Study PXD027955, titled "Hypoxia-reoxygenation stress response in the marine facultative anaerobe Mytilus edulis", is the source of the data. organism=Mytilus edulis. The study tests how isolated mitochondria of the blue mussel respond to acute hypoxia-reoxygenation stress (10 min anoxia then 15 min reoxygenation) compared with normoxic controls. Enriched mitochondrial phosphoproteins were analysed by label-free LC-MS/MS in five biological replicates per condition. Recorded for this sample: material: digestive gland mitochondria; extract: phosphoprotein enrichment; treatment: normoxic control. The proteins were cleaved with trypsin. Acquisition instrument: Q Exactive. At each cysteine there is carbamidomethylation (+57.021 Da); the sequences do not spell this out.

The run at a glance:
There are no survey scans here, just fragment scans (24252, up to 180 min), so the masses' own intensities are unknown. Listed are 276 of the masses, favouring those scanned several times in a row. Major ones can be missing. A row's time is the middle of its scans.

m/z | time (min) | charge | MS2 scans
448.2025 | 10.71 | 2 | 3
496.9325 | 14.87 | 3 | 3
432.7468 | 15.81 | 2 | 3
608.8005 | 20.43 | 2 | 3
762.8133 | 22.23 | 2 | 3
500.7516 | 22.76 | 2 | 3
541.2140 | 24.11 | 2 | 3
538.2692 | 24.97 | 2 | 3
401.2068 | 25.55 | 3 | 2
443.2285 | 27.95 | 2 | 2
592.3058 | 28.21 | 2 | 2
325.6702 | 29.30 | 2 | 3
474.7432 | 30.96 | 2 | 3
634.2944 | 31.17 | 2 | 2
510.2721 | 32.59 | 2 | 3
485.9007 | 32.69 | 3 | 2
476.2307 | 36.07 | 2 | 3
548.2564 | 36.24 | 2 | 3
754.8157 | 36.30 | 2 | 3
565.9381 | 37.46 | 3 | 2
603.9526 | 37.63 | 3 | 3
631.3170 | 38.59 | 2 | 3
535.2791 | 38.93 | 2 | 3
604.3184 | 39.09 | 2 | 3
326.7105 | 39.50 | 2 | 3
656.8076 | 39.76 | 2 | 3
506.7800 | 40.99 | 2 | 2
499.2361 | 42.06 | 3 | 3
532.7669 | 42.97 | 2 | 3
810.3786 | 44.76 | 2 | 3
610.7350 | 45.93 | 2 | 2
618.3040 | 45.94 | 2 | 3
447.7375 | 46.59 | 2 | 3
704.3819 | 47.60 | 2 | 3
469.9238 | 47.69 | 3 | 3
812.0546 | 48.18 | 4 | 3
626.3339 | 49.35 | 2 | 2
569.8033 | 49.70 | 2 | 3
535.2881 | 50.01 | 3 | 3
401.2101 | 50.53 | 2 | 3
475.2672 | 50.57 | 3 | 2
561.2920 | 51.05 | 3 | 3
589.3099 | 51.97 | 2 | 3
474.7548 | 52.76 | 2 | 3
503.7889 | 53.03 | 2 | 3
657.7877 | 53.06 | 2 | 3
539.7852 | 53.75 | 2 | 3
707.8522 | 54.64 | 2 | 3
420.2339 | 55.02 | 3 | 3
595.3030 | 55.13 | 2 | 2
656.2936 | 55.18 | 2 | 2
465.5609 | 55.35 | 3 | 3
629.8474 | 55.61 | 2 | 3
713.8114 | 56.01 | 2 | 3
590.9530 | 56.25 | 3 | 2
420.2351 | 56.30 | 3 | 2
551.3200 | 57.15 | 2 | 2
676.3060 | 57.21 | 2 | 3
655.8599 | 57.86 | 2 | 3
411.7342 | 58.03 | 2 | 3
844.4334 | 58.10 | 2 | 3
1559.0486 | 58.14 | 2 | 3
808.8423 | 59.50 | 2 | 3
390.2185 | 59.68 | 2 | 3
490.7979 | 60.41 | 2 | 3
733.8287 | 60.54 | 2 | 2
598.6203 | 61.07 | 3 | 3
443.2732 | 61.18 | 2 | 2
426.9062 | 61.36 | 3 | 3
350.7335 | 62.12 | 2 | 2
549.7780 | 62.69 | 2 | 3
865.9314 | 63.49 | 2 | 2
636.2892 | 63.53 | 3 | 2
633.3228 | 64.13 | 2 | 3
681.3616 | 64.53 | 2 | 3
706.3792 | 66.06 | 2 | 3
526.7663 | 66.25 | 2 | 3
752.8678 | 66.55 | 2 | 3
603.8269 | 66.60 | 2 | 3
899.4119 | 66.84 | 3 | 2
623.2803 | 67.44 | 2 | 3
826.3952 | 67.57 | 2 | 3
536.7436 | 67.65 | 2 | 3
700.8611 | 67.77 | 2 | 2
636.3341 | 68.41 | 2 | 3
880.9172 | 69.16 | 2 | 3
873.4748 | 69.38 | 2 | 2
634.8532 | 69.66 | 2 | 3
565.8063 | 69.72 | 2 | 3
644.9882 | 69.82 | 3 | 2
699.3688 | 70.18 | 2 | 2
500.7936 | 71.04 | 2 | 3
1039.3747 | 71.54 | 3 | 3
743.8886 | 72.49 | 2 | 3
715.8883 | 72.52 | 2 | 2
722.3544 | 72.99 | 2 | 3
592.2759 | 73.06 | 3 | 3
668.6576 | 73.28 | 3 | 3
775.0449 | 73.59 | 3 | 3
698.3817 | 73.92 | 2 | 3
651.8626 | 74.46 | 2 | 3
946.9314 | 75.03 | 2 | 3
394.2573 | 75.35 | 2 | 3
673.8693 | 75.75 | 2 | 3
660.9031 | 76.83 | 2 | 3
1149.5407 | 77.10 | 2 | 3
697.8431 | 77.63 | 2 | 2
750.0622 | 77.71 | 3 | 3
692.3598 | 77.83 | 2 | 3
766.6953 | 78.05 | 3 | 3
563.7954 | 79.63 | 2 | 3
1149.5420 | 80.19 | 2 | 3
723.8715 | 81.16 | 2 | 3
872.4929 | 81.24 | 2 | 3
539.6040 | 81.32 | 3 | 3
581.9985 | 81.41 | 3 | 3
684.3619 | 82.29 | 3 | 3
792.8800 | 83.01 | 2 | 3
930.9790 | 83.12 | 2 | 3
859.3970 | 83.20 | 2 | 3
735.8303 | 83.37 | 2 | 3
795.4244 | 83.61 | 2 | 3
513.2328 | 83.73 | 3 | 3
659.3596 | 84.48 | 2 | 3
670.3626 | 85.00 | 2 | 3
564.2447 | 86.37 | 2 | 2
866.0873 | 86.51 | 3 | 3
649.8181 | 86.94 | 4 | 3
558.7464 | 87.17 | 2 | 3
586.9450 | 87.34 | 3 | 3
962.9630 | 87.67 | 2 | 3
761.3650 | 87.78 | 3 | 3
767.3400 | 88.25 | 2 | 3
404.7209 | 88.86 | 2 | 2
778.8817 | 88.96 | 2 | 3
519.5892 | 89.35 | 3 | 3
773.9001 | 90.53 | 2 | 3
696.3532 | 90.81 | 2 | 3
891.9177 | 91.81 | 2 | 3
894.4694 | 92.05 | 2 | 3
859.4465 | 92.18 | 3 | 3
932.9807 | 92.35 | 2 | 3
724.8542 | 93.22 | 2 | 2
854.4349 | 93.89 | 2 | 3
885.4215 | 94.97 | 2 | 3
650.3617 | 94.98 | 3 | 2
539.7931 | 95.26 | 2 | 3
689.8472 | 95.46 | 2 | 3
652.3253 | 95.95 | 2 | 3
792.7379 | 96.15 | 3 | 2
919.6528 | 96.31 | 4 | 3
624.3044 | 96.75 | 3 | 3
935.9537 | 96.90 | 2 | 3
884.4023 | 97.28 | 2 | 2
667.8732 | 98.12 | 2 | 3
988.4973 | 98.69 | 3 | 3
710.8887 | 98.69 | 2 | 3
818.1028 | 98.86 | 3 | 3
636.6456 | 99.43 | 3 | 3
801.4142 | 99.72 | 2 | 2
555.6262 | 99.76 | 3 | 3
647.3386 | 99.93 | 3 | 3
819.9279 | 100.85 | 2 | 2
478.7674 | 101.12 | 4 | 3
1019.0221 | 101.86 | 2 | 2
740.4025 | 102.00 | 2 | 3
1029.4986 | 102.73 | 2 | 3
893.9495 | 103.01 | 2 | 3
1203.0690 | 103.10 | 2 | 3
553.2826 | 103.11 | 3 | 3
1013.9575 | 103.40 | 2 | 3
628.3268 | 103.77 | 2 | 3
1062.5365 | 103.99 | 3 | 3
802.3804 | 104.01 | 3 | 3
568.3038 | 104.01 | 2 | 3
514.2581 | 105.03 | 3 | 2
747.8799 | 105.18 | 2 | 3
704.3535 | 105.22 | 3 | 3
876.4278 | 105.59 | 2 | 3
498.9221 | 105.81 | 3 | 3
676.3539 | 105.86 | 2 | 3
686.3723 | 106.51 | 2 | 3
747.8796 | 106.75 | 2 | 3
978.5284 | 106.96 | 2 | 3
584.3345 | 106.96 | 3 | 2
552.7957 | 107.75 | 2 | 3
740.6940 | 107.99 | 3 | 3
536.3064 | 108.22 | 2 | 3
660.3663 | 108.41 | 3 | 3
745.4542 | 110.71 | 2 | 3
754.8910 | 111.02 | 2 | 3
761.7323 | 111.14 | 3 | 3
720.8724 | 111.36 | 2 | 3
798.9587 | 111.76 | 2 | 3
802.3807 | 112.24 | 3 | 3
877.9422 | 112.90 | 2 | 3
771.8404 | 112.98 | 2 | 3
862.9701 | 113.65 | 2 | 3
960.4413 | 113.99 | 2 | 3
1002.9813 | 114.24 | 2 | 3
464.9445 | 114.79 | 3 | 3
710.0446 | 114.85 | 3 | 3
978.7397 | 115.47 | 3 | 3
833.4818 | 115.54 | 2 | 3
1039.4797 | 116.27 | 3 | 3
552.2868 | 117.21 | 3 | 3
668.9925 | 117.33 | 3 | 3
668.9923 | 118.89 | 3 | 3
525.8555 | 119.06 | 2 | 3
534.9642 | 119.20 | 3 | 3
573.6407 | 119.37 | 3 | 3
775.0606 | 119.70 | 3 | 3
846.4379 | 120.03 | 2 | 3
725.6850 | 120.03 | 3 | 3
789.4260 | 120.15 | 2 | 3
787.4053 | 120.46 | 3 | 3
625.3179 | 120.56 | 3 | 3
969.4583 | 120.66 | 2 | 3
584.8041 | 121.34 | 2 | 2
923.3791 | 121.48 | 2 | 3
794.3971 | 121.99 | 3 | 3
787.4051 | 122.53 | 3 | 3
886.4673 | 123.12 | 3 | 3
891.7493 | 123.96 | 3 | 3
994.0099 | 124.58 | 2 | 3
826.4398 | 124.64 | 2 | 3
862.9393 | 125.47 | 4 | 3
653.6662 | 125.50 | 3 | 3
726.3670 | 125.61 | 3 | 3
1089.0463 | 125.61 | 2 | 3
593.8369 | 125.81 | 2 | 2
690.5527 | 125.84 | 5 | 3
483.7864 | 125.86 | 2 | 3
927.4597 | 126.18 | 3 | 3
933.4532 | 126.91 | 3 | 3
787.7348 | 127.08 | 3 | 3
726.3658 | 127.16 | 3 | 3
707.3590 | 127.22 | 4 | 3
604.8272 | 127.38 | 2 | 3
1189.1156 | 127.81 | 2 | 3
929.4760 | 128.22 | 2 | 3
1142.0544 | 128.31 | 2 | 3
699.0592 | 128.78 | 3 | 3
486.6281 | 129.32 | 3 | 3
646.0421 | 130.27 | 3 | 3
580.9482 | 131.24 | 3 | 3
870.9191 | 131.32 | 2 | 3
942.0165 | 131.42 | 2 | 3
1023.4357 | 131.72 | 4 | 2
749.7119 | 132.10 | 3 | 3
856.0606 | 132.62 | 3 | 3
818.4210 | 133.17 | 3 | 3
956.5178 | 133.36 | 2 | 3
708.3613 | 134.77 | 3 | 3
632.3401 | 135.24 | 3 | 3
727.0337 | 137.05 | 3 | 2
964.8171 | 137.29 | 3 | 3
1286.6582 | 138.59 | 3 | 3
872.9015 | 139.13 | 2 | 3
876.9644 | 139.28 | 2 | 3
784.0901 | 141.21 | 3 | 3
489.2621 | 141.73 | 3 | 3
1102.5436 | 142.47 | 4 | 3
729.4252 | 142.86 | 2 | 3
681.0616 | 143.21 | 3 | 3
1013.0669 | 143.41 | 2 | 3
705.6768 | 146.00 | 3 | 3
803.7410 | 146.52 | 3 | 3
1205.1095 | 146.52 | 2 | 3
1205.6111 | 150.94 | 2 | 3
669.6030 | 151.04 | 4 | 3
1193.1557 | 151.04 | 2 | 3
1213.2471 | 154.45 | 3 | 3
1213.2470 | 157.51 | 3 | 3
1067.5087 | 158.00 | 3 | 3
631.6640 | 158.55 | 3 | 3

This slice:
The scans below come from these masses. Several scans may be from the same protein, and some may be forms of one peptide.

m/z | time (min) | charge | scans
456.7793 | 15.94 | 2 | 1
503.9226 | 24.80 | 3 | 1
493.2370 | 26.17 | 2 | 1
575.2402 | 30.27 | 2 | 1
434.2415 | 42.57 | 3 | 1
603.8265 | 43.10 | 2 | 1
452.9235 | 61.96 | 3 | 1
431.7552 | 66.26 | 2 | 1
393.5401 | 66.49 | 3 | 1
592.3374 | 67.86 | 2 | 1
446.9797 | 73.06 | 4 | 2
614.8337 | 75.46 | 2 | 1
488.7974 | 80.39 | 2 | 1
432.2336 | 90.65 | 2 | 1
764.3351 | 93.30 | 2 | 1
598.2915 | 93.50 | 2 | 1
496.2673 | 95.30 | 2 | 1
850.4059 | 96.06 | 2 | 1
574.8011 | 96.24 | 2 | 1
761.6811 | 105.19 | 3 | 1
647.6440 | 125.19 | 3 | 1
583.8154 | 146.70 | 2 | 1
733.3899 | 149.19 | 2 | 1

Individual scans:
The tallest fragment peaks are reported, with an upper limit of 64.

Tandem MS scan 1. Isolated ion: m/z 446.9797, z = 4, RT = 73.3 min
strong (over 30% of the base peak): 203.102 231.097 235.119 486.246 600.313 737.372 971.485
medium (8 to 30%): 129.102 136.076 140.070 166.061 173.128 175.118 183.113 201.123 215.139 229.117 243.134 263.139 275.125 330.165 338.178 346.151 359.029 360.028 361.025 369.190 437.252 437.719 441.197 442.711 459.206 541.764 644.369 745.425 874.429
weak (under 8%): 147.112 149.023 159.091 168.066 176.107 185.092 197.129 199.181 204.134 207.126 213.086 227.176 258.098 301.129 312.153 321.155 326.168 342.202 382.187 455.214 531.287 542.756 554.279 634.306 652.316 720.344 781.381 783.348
Candidate peptides: {"TEVELLEPHHYVYR": "99%"}
Source protein: Glycogen [starch] synthase (MEDL_19582, A0A8S3RBC4)
Peak labels: 136.076 (imm. Y); 175.118 (y1); 199.181 (LL-CO internal); 201.123 (EV-CO internal); 203.102 (a2); 207.126 (PH-CO internal); 213.086 (b2-H2O); 215.139 (EL-CO internal); 227.176 (LL internal); 229.117 (EV internal); 231.097 (b2); 235.119 (PH internal); 243.134 (EL internal); 263.139 (YV internal); 275.125 (HH internal); 301.129 (HY internal); 312.153 (b3-H2O); 321.155 (y2-NH3); 330.165 (b3); 338.178 (y2); 342.202 (VEL internal); 369.190 (y5 2+); 437.252 (y3); 437.719 (y6 2+); 441.197 (b4-H2O); 459.206 (b4); 486.246 (y7 2+); 541.764 (y8-H2O 2+); 554.279 (b5-H2O); 600.313 (y4); 634.306 (PHHYV internal); 720.344 (y5-NH3); 737.372 (y5); 874.429 (y6); 971.485 (y7)

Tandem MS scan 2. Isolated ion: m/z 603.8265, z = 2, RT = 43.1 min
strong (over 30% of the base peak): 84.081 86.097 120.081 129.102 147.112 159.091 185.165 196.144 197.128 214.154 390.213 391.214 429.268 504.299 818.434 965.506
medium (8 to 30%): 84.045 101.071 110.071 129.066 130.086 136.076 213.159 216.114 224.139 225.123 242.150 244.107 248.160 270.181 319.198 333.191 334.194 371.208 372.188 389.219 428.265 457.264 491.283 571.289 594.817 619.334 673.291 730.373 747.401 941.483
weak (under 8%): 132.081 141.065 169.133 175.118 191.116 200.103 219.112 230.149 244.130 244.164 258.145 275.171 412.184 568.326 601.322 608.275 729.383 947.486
Candidate peptides: {"QLFAQQTAATK": "99%"}
Source protein: DAB2 (MEDL_3082, A0A8S3PY17)
Peak labels: 84.045 (imm. Q-NH3); 84.081 (imm. K-NH3); 86.097 (imm. L/I); 101.071 (a1); 120.081 (imm. F); 129.102 (y1-H2O); 130.086 (y1-NH3); 147.112 (y1); 191.116 (FA-CO internal); 200.103 (AQ internal); 214.154 (a2); 219.112 (FA internal); 224.139 (b2-H2O); 225.123 (b2-NH3); 230.149 (y2-H2O); 242.150 (b2); 244.130 (TAA internal); 248.160 (y2); 319.198 (y3); 371.208 (b3-H2O); 372.188 (b3-NH3); 389.219 (b3); 491.283 (y5); 571.289 (b5-NH3); 594.817 (precursor-H2O 2+); 729.383 (y7-H2O); 730.373 (y7-NH3); 747.401 (y7); 818.434 (y8); 941.483 (b9-H2O); 965.506 (y9)

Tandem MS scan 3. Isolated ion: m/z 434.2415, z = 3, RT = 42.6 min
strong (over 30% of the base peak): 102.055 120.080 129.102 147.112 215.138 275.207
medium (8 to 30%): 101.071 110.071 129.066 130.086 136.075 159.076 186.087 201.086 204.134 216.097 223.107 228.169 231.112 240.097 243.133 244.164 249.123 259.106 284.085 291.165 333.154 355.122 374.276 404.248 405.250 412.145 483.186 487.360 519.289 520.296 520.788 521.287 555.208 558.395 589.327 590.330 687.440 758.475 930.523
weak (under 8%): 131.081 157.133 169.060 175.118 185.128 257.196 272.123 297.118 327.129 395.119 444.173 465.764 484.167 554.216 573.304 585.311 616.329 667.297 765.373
Candidate peptides: {"IEQGDAEAIVKK": "99%"}
Source protein: Inorganic pyrophosphatase (MEDL_43869, A0A8S3TC42)
Peak labels: 101.071 (imm. Q); 102.055 (imm. E); 129.102 (y1-H2O); 130.086 (y1-NH3); 147.112 (y1); 215.138 (a2); 243.133 (b2); 257.196 (y2-H2O); 272.123 (AEA internal); 275.207 (y2); 374.276 (y3); 465.764 (y9 2+); 487.360 (y4); 520.788 (y10-H2O 2+); 521.287 (y10-H2O 2+ iso1); 558.395 (y5); 585.311 (y11-H2O 2+); 687.440 (y6); 758.475 (y7); 930.523 (y9)

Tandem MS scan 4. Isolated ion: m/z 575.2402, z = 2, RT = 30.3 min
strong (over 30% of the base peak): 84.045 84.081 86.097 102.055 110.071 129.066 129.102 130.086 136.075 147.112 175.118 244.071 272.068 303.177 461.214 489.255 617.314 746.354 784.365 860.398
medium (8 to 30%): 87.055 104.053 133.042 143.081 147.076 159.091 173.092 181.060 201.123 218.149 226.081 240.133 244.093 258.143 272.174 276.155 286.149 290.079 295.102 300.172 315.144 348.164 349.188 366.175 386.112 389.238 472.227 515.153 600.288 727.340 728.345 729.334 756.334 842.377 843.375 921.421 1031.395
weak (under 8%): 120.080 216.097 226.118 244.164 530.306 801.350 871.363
Candidate peptides: {"ECNEQWQR": "99%"}
Source protein: Inorganic pyrophosphatase (MEDL_43869, A0A8S3TC42)
Peak labels: 84.045 (imm. E-H2O); 87.055 (imm. N); 102.055 (a1); 133.042 (imm. C(cam)); 159.091 (imm. W); 175.118 (y1); 272.068 (b2-H2O); 286.149 (y2-NH3); 290.079 (b2); 303.177 (y2); 386.112 (b3-H2O); 472.227 (y3-NH3); 489.255 (y3); 515.153 (b4-H2O); 600.288 (y4-NH3); 617.314 (y4); 728.345 (y5-H2O); 729.334 (y5-NH3); 746.354 (y5); 843.375 (y6-NH3); 860.398 (y6)

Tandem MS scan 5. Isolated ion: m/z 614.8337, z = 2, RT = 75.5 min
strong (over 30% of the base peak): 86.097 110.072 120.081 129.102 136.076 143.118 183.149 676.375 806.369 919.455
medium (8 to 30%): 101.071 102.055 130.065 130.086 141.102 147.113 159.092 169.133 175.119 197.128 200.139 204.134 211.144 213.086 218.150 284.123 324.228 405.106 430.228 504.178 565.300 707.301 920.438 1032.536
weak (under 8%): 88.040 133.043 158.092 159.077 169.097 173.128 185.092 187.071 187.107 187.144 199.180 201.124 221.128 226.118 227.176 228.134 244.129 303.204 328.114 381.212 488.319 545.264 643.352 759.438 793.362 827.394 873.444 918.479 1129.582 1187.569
Candidate peptides: {"VPILVCEDVGK": "99%"}
Source protein: Prostaglandin E synthase 2 (MEDL_3533, A0A8S3Q231)
Peak labels: 86.097 (imm. L/I); 88.040 (imm. D); 102.055 (imm. E); 129.102 (y1-H2O); 130.086 (y1-NH3); 133.043 (imm. C(cam)); 147.113 (y1); 169.133 (a2); 187.107 (y2-NH3); 197.128 (b2); 204.134 (y2); 303.204 (y3); 324.228 (PIL internal); 405.106 (CED internal); 504.178 (VCED internal); 565.300 (y10 2+); 707.301 (y6); 806.369 (y7); 919.455 (y8); 1032.536 (y9); 1129.582 (y10)

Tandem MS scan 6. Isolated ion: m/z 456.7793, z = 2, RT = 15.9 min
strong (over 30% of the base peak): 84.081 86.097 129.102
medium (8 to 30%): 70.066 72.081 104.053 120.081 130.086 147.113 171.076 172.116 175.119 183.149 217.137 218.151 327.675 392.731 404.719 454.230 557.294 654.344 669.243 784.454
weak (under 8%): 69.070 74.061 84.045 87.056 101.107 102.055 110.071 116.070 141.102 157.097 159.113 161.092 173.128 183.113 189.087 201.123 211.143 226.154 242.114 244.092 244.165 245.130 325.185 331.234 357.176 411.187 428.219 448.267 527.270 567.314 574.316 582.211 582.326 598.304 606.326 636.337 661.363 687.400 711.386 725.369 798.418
Candidate peptides: {"KPINELAK": "99%"}
Source protein: DAB2 (MEDL_3082, A0A8S3PY17)
Peak labels: 70.066 (imm. P); 84.045 (imm. E-H2O); 84.081 (imm. K-NH3); 86.097 (imm. L/I); 87.056 (imm. N); 101.107 (a1); 102.055 (imm. E); 129.102 (y1-H2O); 130.086 (y1-NH3); 147.113 (y1); 201.123 (y2-NH3); 218.151 (y2); 226.154 (b2); 325.185 (PIN internal); 331.234 (y3); 357.176 (INE internal); 392.731 (y7 2+); 448.267 (precursor-NH3 2+); 454.230 (PINE internal); 557.294 (y5-NH3); 567.314 (PINEL internal); 574.316 (y5); 582.326 (b5); 687.400 (y6); 784.454 (y7)

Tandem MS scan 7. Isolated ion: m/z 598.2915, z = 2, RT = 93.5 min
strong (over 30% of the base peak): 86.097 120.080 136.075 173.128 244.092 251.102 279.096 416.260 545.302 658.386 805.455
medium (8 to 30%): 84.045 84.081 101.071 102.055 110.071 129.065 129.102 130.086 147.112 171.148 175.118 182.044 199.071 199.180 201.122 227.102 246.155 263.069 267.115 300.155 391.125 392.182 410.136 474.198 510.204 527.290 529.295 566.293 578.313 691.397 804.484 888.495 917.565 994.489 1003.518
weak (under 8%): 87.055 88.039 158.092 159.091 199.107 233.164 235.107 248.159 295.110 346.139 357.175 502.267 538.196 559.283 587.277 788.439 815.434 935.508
Candidate peptides: {"GADM(+15.99)FIEGLAR": "99%"}
Source protein: Glycogen [starch] synthase (MEDL_19582, A0A8S3RBC4)
Peak labels: 84.045 (imm. E-H2O); 86.097 (imm. L/I); 88.039 (imm. D); 101.071 (a2); 102.055 (imm. E); 120.080 (imm. F); 129.065 (b2); 158.092 (y1-NH3); 175.118 (y1); 244.092 (b3); 246.155 (y2); 263.069 (DM(+15.99) internal); 267.115 (M(+15.99)F-CO internal); 295.110 (M(+15.99)F internal); 300.155 (IEG internal); 391.125 (b4); 410.136 (DM(+15.99)F internal); 416.260 (y4); 474.198 (b5-CH4SO); 527.290 (y5-H2O); 538.196 (b5); 545.302 (y5); 566.293 (precursor-CH4SO 2+); 587.277 (b6-CH4SO); 658.386 (y6); 805.455 (y7); 888.495 (y8-CH4SO); 1003.518 (y9-CH4SO)
Apparently also in the isolation window: DYLILSSGVTK (2+), giving 147.112 (y1); 248.159 (y2); 279.096 (b2); 392.182 (b3); 578.313 (y6); 691.397 (y7); 804.484 (y8); 917.565 (y9)

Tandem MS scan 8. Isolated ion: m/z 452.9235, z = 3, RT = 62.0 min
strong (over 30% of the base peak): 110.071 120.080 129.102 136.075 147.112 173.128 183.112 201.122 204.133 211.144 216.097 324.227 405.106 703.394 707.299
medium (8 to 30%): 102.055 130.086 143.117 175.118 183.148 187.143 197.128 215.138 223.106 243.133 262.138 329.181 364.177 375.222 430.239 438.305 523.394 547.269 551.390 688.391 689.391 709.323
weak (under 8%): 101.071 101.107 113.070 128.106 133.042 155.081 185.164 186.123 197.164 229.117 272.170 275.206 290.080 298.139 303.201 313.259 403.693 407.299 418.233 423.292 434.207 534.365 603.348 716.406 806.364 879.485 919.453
Against scan 5, the neutral mass is about 128.10 Da heavier. The peaks in common include that scan's y1, y2, y3, y6, y7 and y8.
Candidate peptides: {"KVPILVCEDVGK": "99%"}
Source protein: Prostaglandin E synthase 2 (MEDL_3533, A0A8S3Q231)
Peak labels: 101.107 (a1); 102.055 (imm. E); 129.102 (y1-H2O); 130.086 (y1-NH3); 133.042 (imm. C(cam)); 147.112 (y1); 186.123 (y2-H2O); 204.133 (y2); 211.144 (b2-NH3); 303.201 (y3); 403.693 (y7 2+); 418.233 (y4); 438.305 (b4); 523.394 (a5); 534.365 (b5-NH3); 547.269 (y5); 551.390 (b5); 707.299 (y6); 806.364 (y7); 919.453 (y8)

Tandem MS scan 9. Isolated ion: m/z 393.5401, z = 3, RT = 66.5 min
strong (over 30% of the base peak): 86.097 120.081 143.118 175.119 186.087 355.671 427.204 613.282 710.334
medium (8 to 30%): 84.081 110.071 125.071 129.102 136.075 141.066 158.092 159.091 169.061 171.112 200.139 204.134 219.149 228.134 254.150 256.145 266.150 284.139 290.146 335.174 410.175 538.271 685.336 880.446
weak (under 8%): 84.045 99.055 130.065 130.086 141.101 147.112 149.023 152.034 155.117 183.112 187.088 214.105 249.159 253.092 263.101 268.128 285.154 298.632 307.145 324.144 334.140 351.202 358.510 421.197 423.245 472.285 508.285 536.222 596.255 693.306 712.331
Candidate peptides: {"ANIGIPWHDR": "99%"}
Source protein: Glycogen [starch] synthase (MEDL_19582, A0A8S3RBC4)
Peak labels: 86.097 (imm. L/I); 110.071 (imm. H); 143.118 (IG-CO internal); 158.092 (a2); 159.091 (imm. W); 169.061 (b2-NH3); 171.112 (IG internal); 175.119 (y1); 186.087 (b2); 187.088 (b2 iso1); 200.139 (NI-CO internal); 214.105 (y3 2+); 228.134 (NI internal); 253.092 (HD internal); 256.145 (PW-CO internal); 284.139 (PW internal); 285.154 (NIG internal); 290.146 (y2); 298.632 (y4-NH3 2+); 307.145 (y4 2+); 324.144 (WH internal); 355.671 (y5 2+); 410.175 (y3-NH3); 421.197 (PWH internal); 427.204 (y3); 536.222 (PWHD internal); 596.255 (y4-NH3); 613.282 (y4); 693.306 (y5-NH3); 710.334 (y5); 880.446 (y7)

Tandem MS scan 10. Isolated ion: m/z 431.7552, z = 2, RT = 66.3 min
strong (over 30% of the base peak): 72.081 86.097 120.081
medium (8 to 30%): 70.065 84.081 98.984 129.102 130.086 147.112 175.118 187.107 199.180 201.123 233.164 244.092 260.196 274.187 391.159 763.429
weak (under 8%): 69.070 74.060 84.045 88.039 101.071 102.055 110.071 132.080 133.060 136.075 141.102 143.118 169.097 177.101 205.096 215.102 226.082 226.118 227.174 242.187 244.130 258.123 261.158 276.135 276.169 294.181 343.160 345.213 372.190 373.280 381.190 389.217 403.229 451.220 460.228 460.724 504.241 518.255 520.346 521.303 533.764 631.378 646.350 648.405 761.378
Candidate peptides: {"VDQFIIK": "99%"}
Source protein: Anoctamin (MEDL_32755, A0A8S3SME7)
Peak labels: 72.081 (imm. V); 84.045 (imm. Q-NH3); 84.081 (imm. K-NH3); 86.097 (imm. L/I); 88.039 (imm. D); 101.071 (imm. Q); 120.081 (imm. F); 129.102 (y1-H2O); 130.086 (y1-NH3); 147.112 (y1); 187.107 (a2); 199.180 (II-CO internal); 215.102 (b2); 227.174 (II internal); 233.164 (FI-CO internal); 242.187 (y2-H2O); 244.092 (DQ internal); 260.196 (y2); 261.158 (FI internal); 276.135 (QF internal); 343.160 (b3); 373.280 (y3); 389.217 (QFI internal); 391.159 (DQF internal); 504.241 (DQFI internal); 520.346 (y4); 631.378 (y5-NH3); 648.405 (y5); 763.429 (y6)

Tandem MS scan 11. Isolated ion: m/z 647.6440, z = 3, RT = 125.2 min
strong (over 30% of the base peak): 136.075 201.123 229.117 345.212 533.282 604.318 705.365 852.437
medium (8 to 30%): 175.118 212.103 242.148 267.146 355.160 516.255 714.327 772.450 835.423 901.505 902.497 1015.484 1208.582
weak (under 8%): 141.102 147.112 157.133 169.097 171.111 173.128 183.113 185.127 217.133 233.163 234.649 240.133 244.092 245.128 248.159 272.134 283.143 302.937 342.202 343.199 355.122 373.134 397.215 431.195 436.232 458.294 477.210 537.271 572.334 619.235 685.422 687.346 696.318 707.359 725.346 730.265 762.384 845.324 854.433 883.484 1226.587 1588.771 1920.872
Candidate peptides: {"DIIQDEPNYFTAPFNR at M+1": "99%"}
Source protein: Anoctamin (MEDL_32755, A0A8S3SME7)
Peak labels: 136.075 (imm. Y); 141.102 (AP-CO internal); 169.097 (AP internal); 175.118 (y1); 201.123 (a2); 212.103 (PN internal); 217.133 (PF-CO internal); 229.117 (b2); 242.148 (IQ internal); 244.092 (QD internal); 245.128 (PF internal); 267.146 (y4 2+); 272.134 (y2-NH3); 342.202 (b3); 355.122 (QDE-H2O internal); 373.134 (QDE internal); 436.232 (y3); 516.255 (y4-NH3); 533.282 (y4); 604.318 (y5); 687.346 (y6-H2O); 696.318 (b6-H2O); 705.365 (y6); 714.327 (b6); 852.437 (y7); 1015.484 (y8); 1208.582 (y10-H2O); 1226.587 (y10)

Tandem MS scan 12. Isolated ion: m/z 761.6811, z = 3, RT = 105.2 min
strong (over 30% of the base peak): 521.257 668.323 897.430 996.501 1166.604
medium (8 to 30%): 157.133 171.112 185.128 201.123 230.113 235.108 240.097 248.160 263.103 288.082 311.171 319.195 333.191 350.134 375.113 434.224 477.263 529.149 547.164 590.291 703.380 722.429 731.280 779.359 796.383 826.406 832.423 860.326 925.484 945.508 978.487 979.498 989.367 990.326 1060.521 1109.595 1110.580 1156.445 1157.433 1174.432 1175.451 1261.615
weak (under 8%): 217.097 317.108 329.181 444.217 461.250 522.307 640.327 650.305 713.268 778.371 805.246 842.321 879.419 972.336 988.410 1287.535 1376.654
Candidate peptides: {"ALSGDDGDEEQGIVTQFSDATK": "99%"}
Source protein: Vesicle transport protein (MEDL_54399, A0A8S3UIA5)
Peak labels: 157.133 (a2); 171.112 (GI internal); 185.128 (b2); 201.123 (LS internal); 217.097 (FS-H2O internal); 230.113 (TQ internal); 235.108 (FS internal); 248.160 (y2); 288.082 (GDD internal); 311.171 (b4-H2O); 319.195 (y3); 329.181 (b4); 350.134 (FSD internal); 375.113 (SGDD internal); 434.224 (y4); 521.257 (y5); 668.323 (y6); 713.268 (b8-H2O); 731.280 (b8); 778.371 (y7-H2O); 779.359 (y7-NH3); 796.383 (y7); 842.321 (b9-H2O); 860.326 (b9); 879.419 (y8-H2O); 897.430 (y8); 978.487 (y9-H2O); 979.498 (y9-H2O iso1); 989.367 (b10); 996.501 (y9); 1156.445 (b12-H2O); 1166.604 (y11); 1287.535 (b13)

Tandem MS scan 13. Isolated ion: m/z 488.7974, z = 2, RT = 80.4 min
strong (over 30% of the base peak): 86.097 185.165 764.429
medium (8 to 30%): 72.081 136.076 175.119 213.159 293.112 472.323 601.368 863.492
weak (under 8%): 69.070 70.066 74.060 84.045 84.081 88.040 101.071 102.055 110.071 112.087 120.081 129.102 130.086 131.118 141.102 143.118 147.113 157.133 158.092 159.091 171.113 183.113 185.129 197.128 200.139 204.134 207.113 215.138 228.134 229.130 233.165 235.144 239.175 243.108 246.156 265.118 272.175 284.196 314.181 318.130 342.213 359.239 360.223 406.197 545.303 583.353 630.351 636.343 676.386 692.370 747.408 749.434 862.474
Candidate peptides: {"IVYEILAR": "90%"}
Source protein: Anoctamin (MEDL_32755, A0A8S3SME7)
Peak labels: 72.081 (imm. V); 84.045 (imm. E-H2O); 86.097 (imm. L/I); 102.055 (imm. E); 112.087 (imm. R-NH3); 136.076 (imm. Y); 157.133 (LA-CO internal); 158.092 (y1-NH3); 175.119 (y1); 185.129 (LA internal); 185.165 (a2); 213.159 (b2); 229.130 (y2-NH3); 246.156 (y2); 265.118 (YE-CO internal); 293.112 (YE internal); 342.213 (y3-NH3); 359.239 (y3); 406.197 (YEI internal); 472.323 (y4); 583.353 (y5-H2O); 601.368 (y5); 747.408 (y6-NH3); 764.429 (y6); 863.492 (y7)

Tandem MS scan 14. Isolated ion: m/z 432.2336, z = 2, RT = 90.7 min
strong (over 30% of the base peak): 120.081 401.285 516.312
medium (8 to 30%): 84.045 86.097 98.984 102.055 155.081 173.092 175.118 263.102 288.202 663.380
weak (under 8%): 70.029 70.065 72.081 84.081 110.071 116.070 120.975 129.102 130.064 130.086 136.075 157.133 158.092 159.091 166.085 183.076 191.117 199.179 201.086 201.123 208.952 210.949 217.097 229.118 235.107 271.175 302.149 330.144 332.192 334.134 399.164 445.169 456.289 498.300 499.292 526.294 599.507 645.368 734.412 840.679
Candidate peptides: {"EAFDLLR": "50%", "EAFDILR": "50%"}
The I/L forms fit the peaks equally well.
Source protein: SPG11 (MEDL_29914, A0A8S3S4V5)
Peak labels (top candidate): 84.045 (imm. E-H2O); 86.097 (imm. L/I); 102.055 (a1); 120.081 (imm. F); 158.092 (y1-NH3); 173.092 (a2); 175.118 (y1); 183.076 (b2-H2O); 201.086 (b2); 201.123 (DL-CO internal); 229.118 (DL internal); 235.107 (FD-CO internal); 263.102 (FD internal); 271.175 (y2-NH3); 288.202 (y2); 330.144 (b3-H2O); 332.192 (y5 2+); 401.285 (y3); 445.169 (b4-H2O); 498.300 (y4-H2O); 516.312 (y4); 645.368 (y5-H2O); 663.380 (y5); 734.412 (y6)

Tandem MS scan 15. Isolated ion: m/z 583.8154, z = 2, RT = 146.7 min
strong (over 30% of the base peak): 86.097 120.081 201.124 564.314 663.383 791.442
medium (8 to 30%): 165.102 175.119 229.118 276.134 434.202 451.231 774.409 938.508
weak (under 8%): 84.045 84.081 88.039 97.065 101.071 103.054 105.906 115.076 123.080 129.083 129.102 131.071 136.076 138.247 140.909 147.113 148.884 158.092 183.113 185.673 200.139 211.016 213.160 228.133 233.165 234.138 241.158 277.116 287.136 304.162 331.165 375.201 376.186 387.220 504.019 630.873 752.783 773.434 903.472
Candidate peptides: {"DLFQVIFER": "99%"}
Source protein: DAB2 (MEDL_3082, A0A8S3PY17)
Peak labels: 84.045 (imm. E-H2O); 86.097 (imm. L/I); 88.039 (a1); 101.071 (imm. Q); 120.081 (imm. F); 158.092 (y1-NH3); 175.119 (y1); 200.139 (QV-CO internal); 201.124 (a2); 213.160 (VI internal); 228.133 (QV internal); 229.118 (b2); 276.134 (FQ internal); 287.136 (y2-NH3); 304.162 (y2); 375.201 (FQV internal); 376.186 (b3); 387.220 (y6-H2O 2+); 434.202 (y3-NH3); 451.231 (y3); 564.314 (y4); 663.383 (y5); 773.434 (y6-H2O); 774.409 (y6-NH3); 791.442 (y6); 938.508 (y7)

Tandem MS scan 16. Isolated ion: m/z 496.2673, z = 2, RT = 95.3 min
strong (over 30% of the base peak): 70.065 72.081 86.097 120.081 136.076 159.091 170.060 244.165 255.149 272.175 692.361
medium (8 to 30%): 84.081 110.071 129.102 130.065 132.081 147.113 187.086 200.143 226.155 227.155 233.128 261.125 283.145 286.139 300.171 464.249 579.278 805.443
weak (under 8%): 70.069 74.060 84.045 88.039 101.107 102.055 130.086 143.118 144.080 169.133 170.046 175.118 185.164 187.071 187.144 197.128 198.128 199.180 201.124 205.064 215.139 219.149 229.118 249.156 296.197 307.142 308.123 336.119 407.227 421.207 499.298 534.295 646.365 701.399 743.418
Candidate peptides: {"WLIDGYPK": "99%"}
Source protein: Glycogen [starch] synthase (MEDL_19582, A0A8S3RBC4)
Peak labels: 70.065 (imm. P); 84.081 (imm. K-NH3); 86.097 (imm. L/I); 88.039 (imm. D); 101.107 (imm. K); 129.102 (y1-H2O); 130.086 (y1-NH3); 136.076 (imm. Y); 147.113 (y1); 159.091 (imm. W); 201.124 (ID-CO internal); 226.155 (y2-H2O); 229.118 (ID internal); 233.128 (YP-CO internal); 244.165 (y2); 261.125 (YP internal); 272.175 (a2); 286.139 (IDG internal); 300.171 (b2); 336.119 (DGY internal); 407.227 (y3); 464.249 (y4); 579.278 (y5); 692.361 (y6); 805.443 (y7)

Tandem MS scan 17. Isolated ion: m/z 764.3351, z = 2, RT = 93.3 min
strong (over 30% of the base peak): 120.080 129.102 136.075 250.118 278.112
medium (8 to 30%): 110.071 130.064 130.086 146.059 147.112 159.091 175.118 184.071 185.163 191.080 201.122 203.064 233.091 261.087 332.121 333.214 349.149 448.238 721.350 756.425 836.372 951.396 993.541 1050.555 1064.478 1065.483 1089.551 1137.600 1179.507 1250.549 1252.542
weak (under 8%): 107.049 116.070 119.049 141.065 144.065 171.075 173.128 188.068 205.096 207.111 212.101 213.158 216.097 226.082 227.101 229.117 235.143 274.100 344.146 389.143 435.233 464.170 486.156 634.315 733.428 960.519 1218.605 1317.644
Candidate peptides: {"NYADIDDSWDSVK": "99%"}
Source protein: Alpha-galactosidase (MEDL_47623, A0A8S3TMT7)
Peak labels: 129.102 (y1-H2O); 130.086 (y1-NH3); 136.075 (imm. Y); 147.112 (y1); 159.091 (imm. W); 201.122 (DI-CO internal); 203.064 (DS internal); 229.117 (DI internal); 250.118 (a2); 261.087 (b2-NH3); 278.112 (b2); 332.121 (b3-NH3); 333.214 (y3); 344.146 (DID internal); 349.149 (b3); 389.143 (DSW internal); 448.238 (y4); 464.170 (b4); 634.315 (y5); 721.350 (y6); 836.372 (y7); 951.396 (y8); 1064.478 (y9); 1065.483 (y9 iso1); 1179.507 (y10); 1250.549 (y11)

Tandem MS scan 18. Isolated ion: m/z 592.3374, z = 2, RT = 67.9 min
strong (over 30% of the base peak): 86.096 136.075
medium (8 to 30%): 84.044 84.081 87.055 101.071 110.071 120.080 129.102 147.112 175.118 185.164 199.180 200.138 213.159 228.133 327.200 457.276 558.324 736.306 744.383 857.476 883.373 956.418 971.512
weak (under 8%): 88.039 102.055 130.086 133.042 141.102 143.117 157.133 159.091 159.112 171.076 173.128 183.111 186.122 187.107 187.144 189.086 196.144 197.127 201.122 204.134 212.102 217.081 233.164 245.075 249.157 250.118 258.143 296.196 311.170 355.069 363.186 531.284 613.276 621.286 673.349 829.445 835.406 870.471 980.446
Candidate peptides: {"VLNIADTPNVK": "99%"}
Source protein: ATP synthase subunit s-like protein (MEDL_53734, A0A8S3UC39)
Peak labels: 84.081 (imm. K-NH3); 86.096 (imm. L/I); 87.055 (imm. N); 88.039 (imm. D); 129.102 (y1-H2O); 130.086 (y1-NH3); 147.112 (y1); 185.164 (a2); 189.086 (DT-CO internal); 200.138 (LN-CO internal); 212.102 (PN internal); 213.159 (b2); 217.081 (DT internal); 228.133 (LN internal); 311.170 (PNV internal); 327.200 (b3); 457.276 (y4); 558.324 (y5); 673.349 (y6); 744.383 (y7); 857.476 (y8); 971.512 (y9)

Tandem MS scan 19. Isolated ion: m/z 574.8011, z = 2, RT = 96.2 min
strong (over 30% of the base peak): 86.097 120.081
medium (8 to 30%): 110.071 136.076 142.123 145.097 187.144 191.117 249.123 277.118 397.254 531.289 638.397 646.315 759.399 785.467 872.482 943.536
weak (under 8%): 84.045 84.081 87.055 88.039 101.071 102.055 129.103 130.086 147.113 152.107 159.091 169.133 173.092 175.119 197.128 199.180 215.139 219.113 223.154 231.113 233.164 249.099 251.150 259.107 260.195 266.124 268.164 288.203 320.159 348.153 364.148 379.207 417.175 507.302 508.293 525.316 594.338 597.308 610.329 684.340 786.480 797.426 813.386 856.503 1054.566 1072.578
Candidate peptides: {"EFLLDNEIR": "99%"}
Source protein: EXOC6 (MEDL_2354, A0A8S3PSR9)
Peak labels: 84.045 (imm. E-H2O); 86.097 (imm. L/I); 87.055 (imm. N); 88.039 (imm. D); 102.055 (a1); 120.081 (imm. F); 175.119 (y1); 249.123 (a2); 259.107 (b2-H2O); 277.118 (b2); 288.203 (y2); 531.289 (y4); 646.315 (y5); 759.399 (y6); 872.482 (y7)

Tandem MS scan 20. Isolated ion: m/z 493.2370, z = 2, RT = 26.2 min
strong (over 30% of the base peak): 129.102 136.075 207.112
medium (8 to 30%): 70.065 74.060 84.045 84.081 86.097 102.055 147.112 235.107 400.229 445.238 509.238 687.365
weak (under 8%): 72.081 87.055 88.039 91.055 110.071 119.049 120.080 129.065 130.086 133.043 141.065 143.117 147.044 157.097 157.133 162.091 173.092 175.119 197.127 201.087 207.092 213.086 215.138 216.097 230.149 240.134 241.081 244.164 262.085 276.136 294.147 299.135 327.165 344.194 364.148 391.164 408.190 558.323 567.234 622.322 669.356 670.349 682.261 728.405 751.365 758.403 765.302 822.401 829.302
Candidate peptides: {"YAEITNM(+15.99)K": "99%"}
Source protein: Anoctamin (MEDL_32755, A0A8S3SME7)
Peak labels: 74.060 (imm. T); 84.045 (imm. E-H2O); 84.081 (imm. K-NH3); 86.097 (imm. L/I); 87.055 (imm. N); 102.055 (imm. E); 129.102 (y1-H2O); 130.086 (y1-NH3); 136.075 (imm. Y); 147.112 (y1); 173.092 (AE-CO internal); 197.127 (IT-H2O internal); 201.087 (AE internal); 207.112 (a2); 215.138 (IT internal); 216.097 (TN internal); 230.149 (y2-CH4SO); 235.107 (b2); 262.085 (NM(+15.99) internal); 276.136 (y2-H2O); 294.147 (y2); 344.194 (y3-CH4SO); 364.148 (b3); 391.164 (y3-NH3); 408.190 (y3); 445.238 (y4-CH4SO); 509.238 (y4); 558.323 (y5-CH4SO); 622.322 (y5); 687.365 (y6-CH4SO); 751.365 (y6); 758.403 (y7-CH4SO); 822.401 (y7)

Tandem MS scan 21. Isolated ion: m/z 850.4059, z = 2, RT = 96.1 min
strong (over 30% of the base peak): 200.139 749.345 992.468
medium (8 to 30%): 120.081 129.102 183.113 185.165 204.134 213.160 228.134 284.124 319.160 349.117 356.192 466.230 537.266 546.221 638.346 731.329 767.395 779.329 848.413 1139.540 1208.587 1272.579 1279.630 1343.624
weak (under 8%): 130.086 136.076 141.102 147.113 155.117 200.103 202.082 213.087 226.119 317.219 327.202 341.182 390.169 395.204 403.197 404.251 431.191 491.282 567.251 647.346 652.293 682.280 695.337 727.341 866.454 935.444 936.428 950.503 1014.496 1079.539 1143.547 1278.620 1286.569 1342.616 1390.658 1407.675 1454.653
Candidate peptides: {"VINSM(+15.99)FGSVPDAFDGK": "99%"}
Source protein: Uncharacterized protein (MEDL_51078, A0A8S3U042)
Peak labels: 120.081 (imm. F); 129.102 (y1-H2O); 130.086 (y1-NH3); 147.113 (y1); 185.165 (a2); 202.082 (NS internal); 204.134 (y2); 213.087 (PD internal); 213.160 (b2); 284.124 (PDA internal); 319.160 (y3); 327.202 (b3); 341.182 (GSVP internal); 349.117 (NSM(+15.99) internal); 431.191 (PDAF internal); 466.230 (y4); 537.266 (y5); 546.221 (PDAFD internal); 652.293 (y6); 731.329 (y7-H2O); 749.345 (y7); 848.413 (y8); 935.444 (y9); 992.468 (y10); 1139.540 (y11); 1286.569 (y12)
Apparently also in the isolation window: NIQAEEM(+15.99)VEFSSGLK (2+), giving 228.134 (b2); 317.219 (y3); 356.192 (b3); 404.251 (y4); 491.282 (y5); 638.346 (y6); 767.395 (y7); 866.454 (y8); 1342.616 (y12)

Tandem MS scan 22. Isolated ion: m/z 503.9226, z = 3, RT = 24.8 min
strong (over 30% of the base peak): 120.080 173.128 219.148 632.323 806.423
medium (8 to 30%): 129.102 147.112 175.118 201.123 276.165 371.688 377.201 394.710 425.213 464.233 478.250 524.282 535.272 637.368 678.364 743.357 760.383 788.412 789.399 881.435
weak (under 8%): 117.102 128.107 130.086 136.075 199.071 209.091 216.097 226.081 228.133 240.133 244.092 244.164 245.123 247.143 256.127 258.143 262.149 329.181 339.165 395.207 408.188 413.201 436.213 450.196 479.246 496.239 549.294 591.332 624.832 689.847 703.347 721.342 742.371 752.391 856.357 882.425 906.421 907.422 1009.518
Candidate peptides: {"NEEKKEDIVYSR": "99%"}
Source protein: Anoctamin (MEDL_32755, A0A8S3SME7)
Peak labels: 136.075 (imm. Y); 175.118 (y1); 216.097 (a2); 226.081 (b2-H2O); 244.092 (b2); 245.123 (y2-NH3); 262.149 (y2); 408.188 (y3-NH3); 425.213 (y3); 524.282 (y4); 624.832 (y10-H2O 2+); 637.368 (y5); 689.847 (y11-NH3 2+); 752.391 (y6); 856.357 (b7-NH3); 881.435 (y7); 1009.518 (y8)
Apparently also in the isolation window: TVQSLTTEK (2+), giving 147.112 (y1); 201.123 (b2); 329.181 (b3); 377.201 (y3); 478.250 (y4); 591.332 (y5); 678.364 (y6); 806.423 (y7)

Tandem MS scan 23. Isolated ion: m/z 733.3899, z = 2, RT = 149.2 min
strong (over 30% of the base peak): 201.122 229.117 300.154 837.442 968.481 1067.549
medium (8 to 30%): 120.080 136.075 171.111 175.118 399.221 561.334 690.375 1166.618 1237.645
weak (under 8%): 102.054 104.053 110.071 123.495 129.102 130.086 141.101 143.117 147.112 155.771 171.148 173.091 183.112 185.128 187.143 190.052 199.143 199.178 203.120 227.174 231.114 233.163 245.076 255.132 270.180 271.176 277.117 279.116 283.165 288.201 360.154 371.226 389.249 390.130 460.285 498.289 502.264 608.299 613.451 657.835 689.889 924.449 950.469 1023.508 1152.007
Candidate peptides: no reliable match

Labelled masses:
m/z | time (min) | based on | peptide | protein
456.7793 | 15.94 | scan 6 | KPINELAK | DAB2 (A0A8S3PY17)
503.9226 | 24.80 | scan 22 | NEEKKEDIVYSR | Anoctamin (A0A8S3SME7)
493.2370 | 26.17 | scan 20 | YAEITNM(+15.99)K | Anoctamin (A0A8S3SME7)
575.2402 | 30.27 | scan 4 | ECNEQWQR | Inorganic pyrophosphatase (A0A8S3TC42)
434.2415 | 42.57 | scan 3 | IEQGDAEAIVKK | Inorganic pyrophosphatase (A0A8S3TC42)
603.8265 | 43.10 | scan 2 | QLFAQQTAATK | DAB2 (A0A8S3PY17)
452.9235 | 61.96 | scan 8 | KVPILVCEDVGK | Prostaglandin E synthase 2 (A0A8S3Q231)
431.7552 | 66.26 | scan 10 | VDQFIIK | Anoctamin (A0A8S3SME7)
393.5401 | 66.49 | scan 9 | ANIGIPWHDR | Glycogen [starch] synthase (A0A8S3RBC4)
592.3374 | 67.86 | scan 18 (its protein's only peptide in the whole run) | VLNIADTPNVK | ATP synthase subunit s-like protein (A0A8S3UC39) (rests on one peptide)
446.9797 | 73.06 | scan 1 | TEVELLEPHHYVYR | Glycogen [starch] synthase (A0A8S3RBC4)
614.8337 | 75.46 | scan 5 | VPILVCEDVGK | Prostaglandin E synthase 2 (A0A8S3Q231)
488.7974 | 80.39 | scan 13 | IVYEILAR | Anoctamin (A0A8S3SME7)
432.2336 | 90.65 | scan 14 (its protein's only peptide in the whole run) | EAFDLLR (I or L uncertain) | SPG11 (A0A8S3S4V5) (rests on one peptide)
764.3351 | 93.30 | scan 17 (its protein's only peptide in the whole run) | NYADIDDSWDSVK | Alpha-galactosidase (A0A8S3TMT7) (rests on one peptide)
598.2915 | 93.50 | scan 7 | GADM(+15.99)FIEGLAR | Glycogen [starch] synthase (A0A8S3RBC4)
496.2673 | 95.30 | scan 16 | WLIDGYPK | Glycogen [starch] synthase (A0A8S3RBC4)
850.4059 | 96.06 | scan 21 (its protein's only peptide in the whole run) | VINSM(+15.99)FGSVPDAFDGK | Uncharacterized protein (A0A8S3U042) (rests on one peptide)
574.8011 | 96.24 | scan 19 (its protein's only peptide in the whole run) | EFLLDNEIR | EXOC6 (A0A8S3PSR9) (rests on one peptide)
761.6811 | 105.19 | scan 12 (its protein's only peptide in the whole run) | ALSGDDGDEEQGIVTQFSDATK | Vesicle transport protein (A0A8S3UIA5) (rests on one peptide)
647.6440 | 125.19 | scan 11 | DIIQDEPNYFTAPFNR at M+1 | Anoctamin (A0A8S3SME7)
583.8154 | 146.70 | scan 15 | DLFQVIFER | DAB2 (A0A8S3PY17)
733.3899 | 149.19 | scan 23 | not assigned | -

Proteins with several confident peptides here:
- Scans 1, 7, 9 and 16: 4 peptides of Glycogen [starch] synthase (MEDL_19582, A0A8S3RBC4). These scans cover residues 44-57, 75-82, 106-115 and 309-319 of its 652 residues.
- Scans 2, 6 and 15: 3 peptides of DAB2 (MEDL_3082, A0A8S3PY17). These scans cover residues 176-184 and 540-558 of its 864 residues.
- Scans 3 and 4: 2 peptides of Inorganic pyrophosphatase (MEDL_43869, A0A8S3TC42). These scans cover residues 239-246 and 271-282 of its 304 residues.
- Scans 5 and 8: 2 peptides of Prostaglandin E synthase 2 (MEDL_3533, A0A8S3Q231). These scans cover residues 150-161 of its 374 residues.
- Scans 10, 11, 13, 20 and 22: 5 peptides of Anoctamin (MEDL_32755, A0A8S3SME7). These scans cover residues 198-205, 237-252, 255-261, 275-282 and 641-652 of its 892 residues.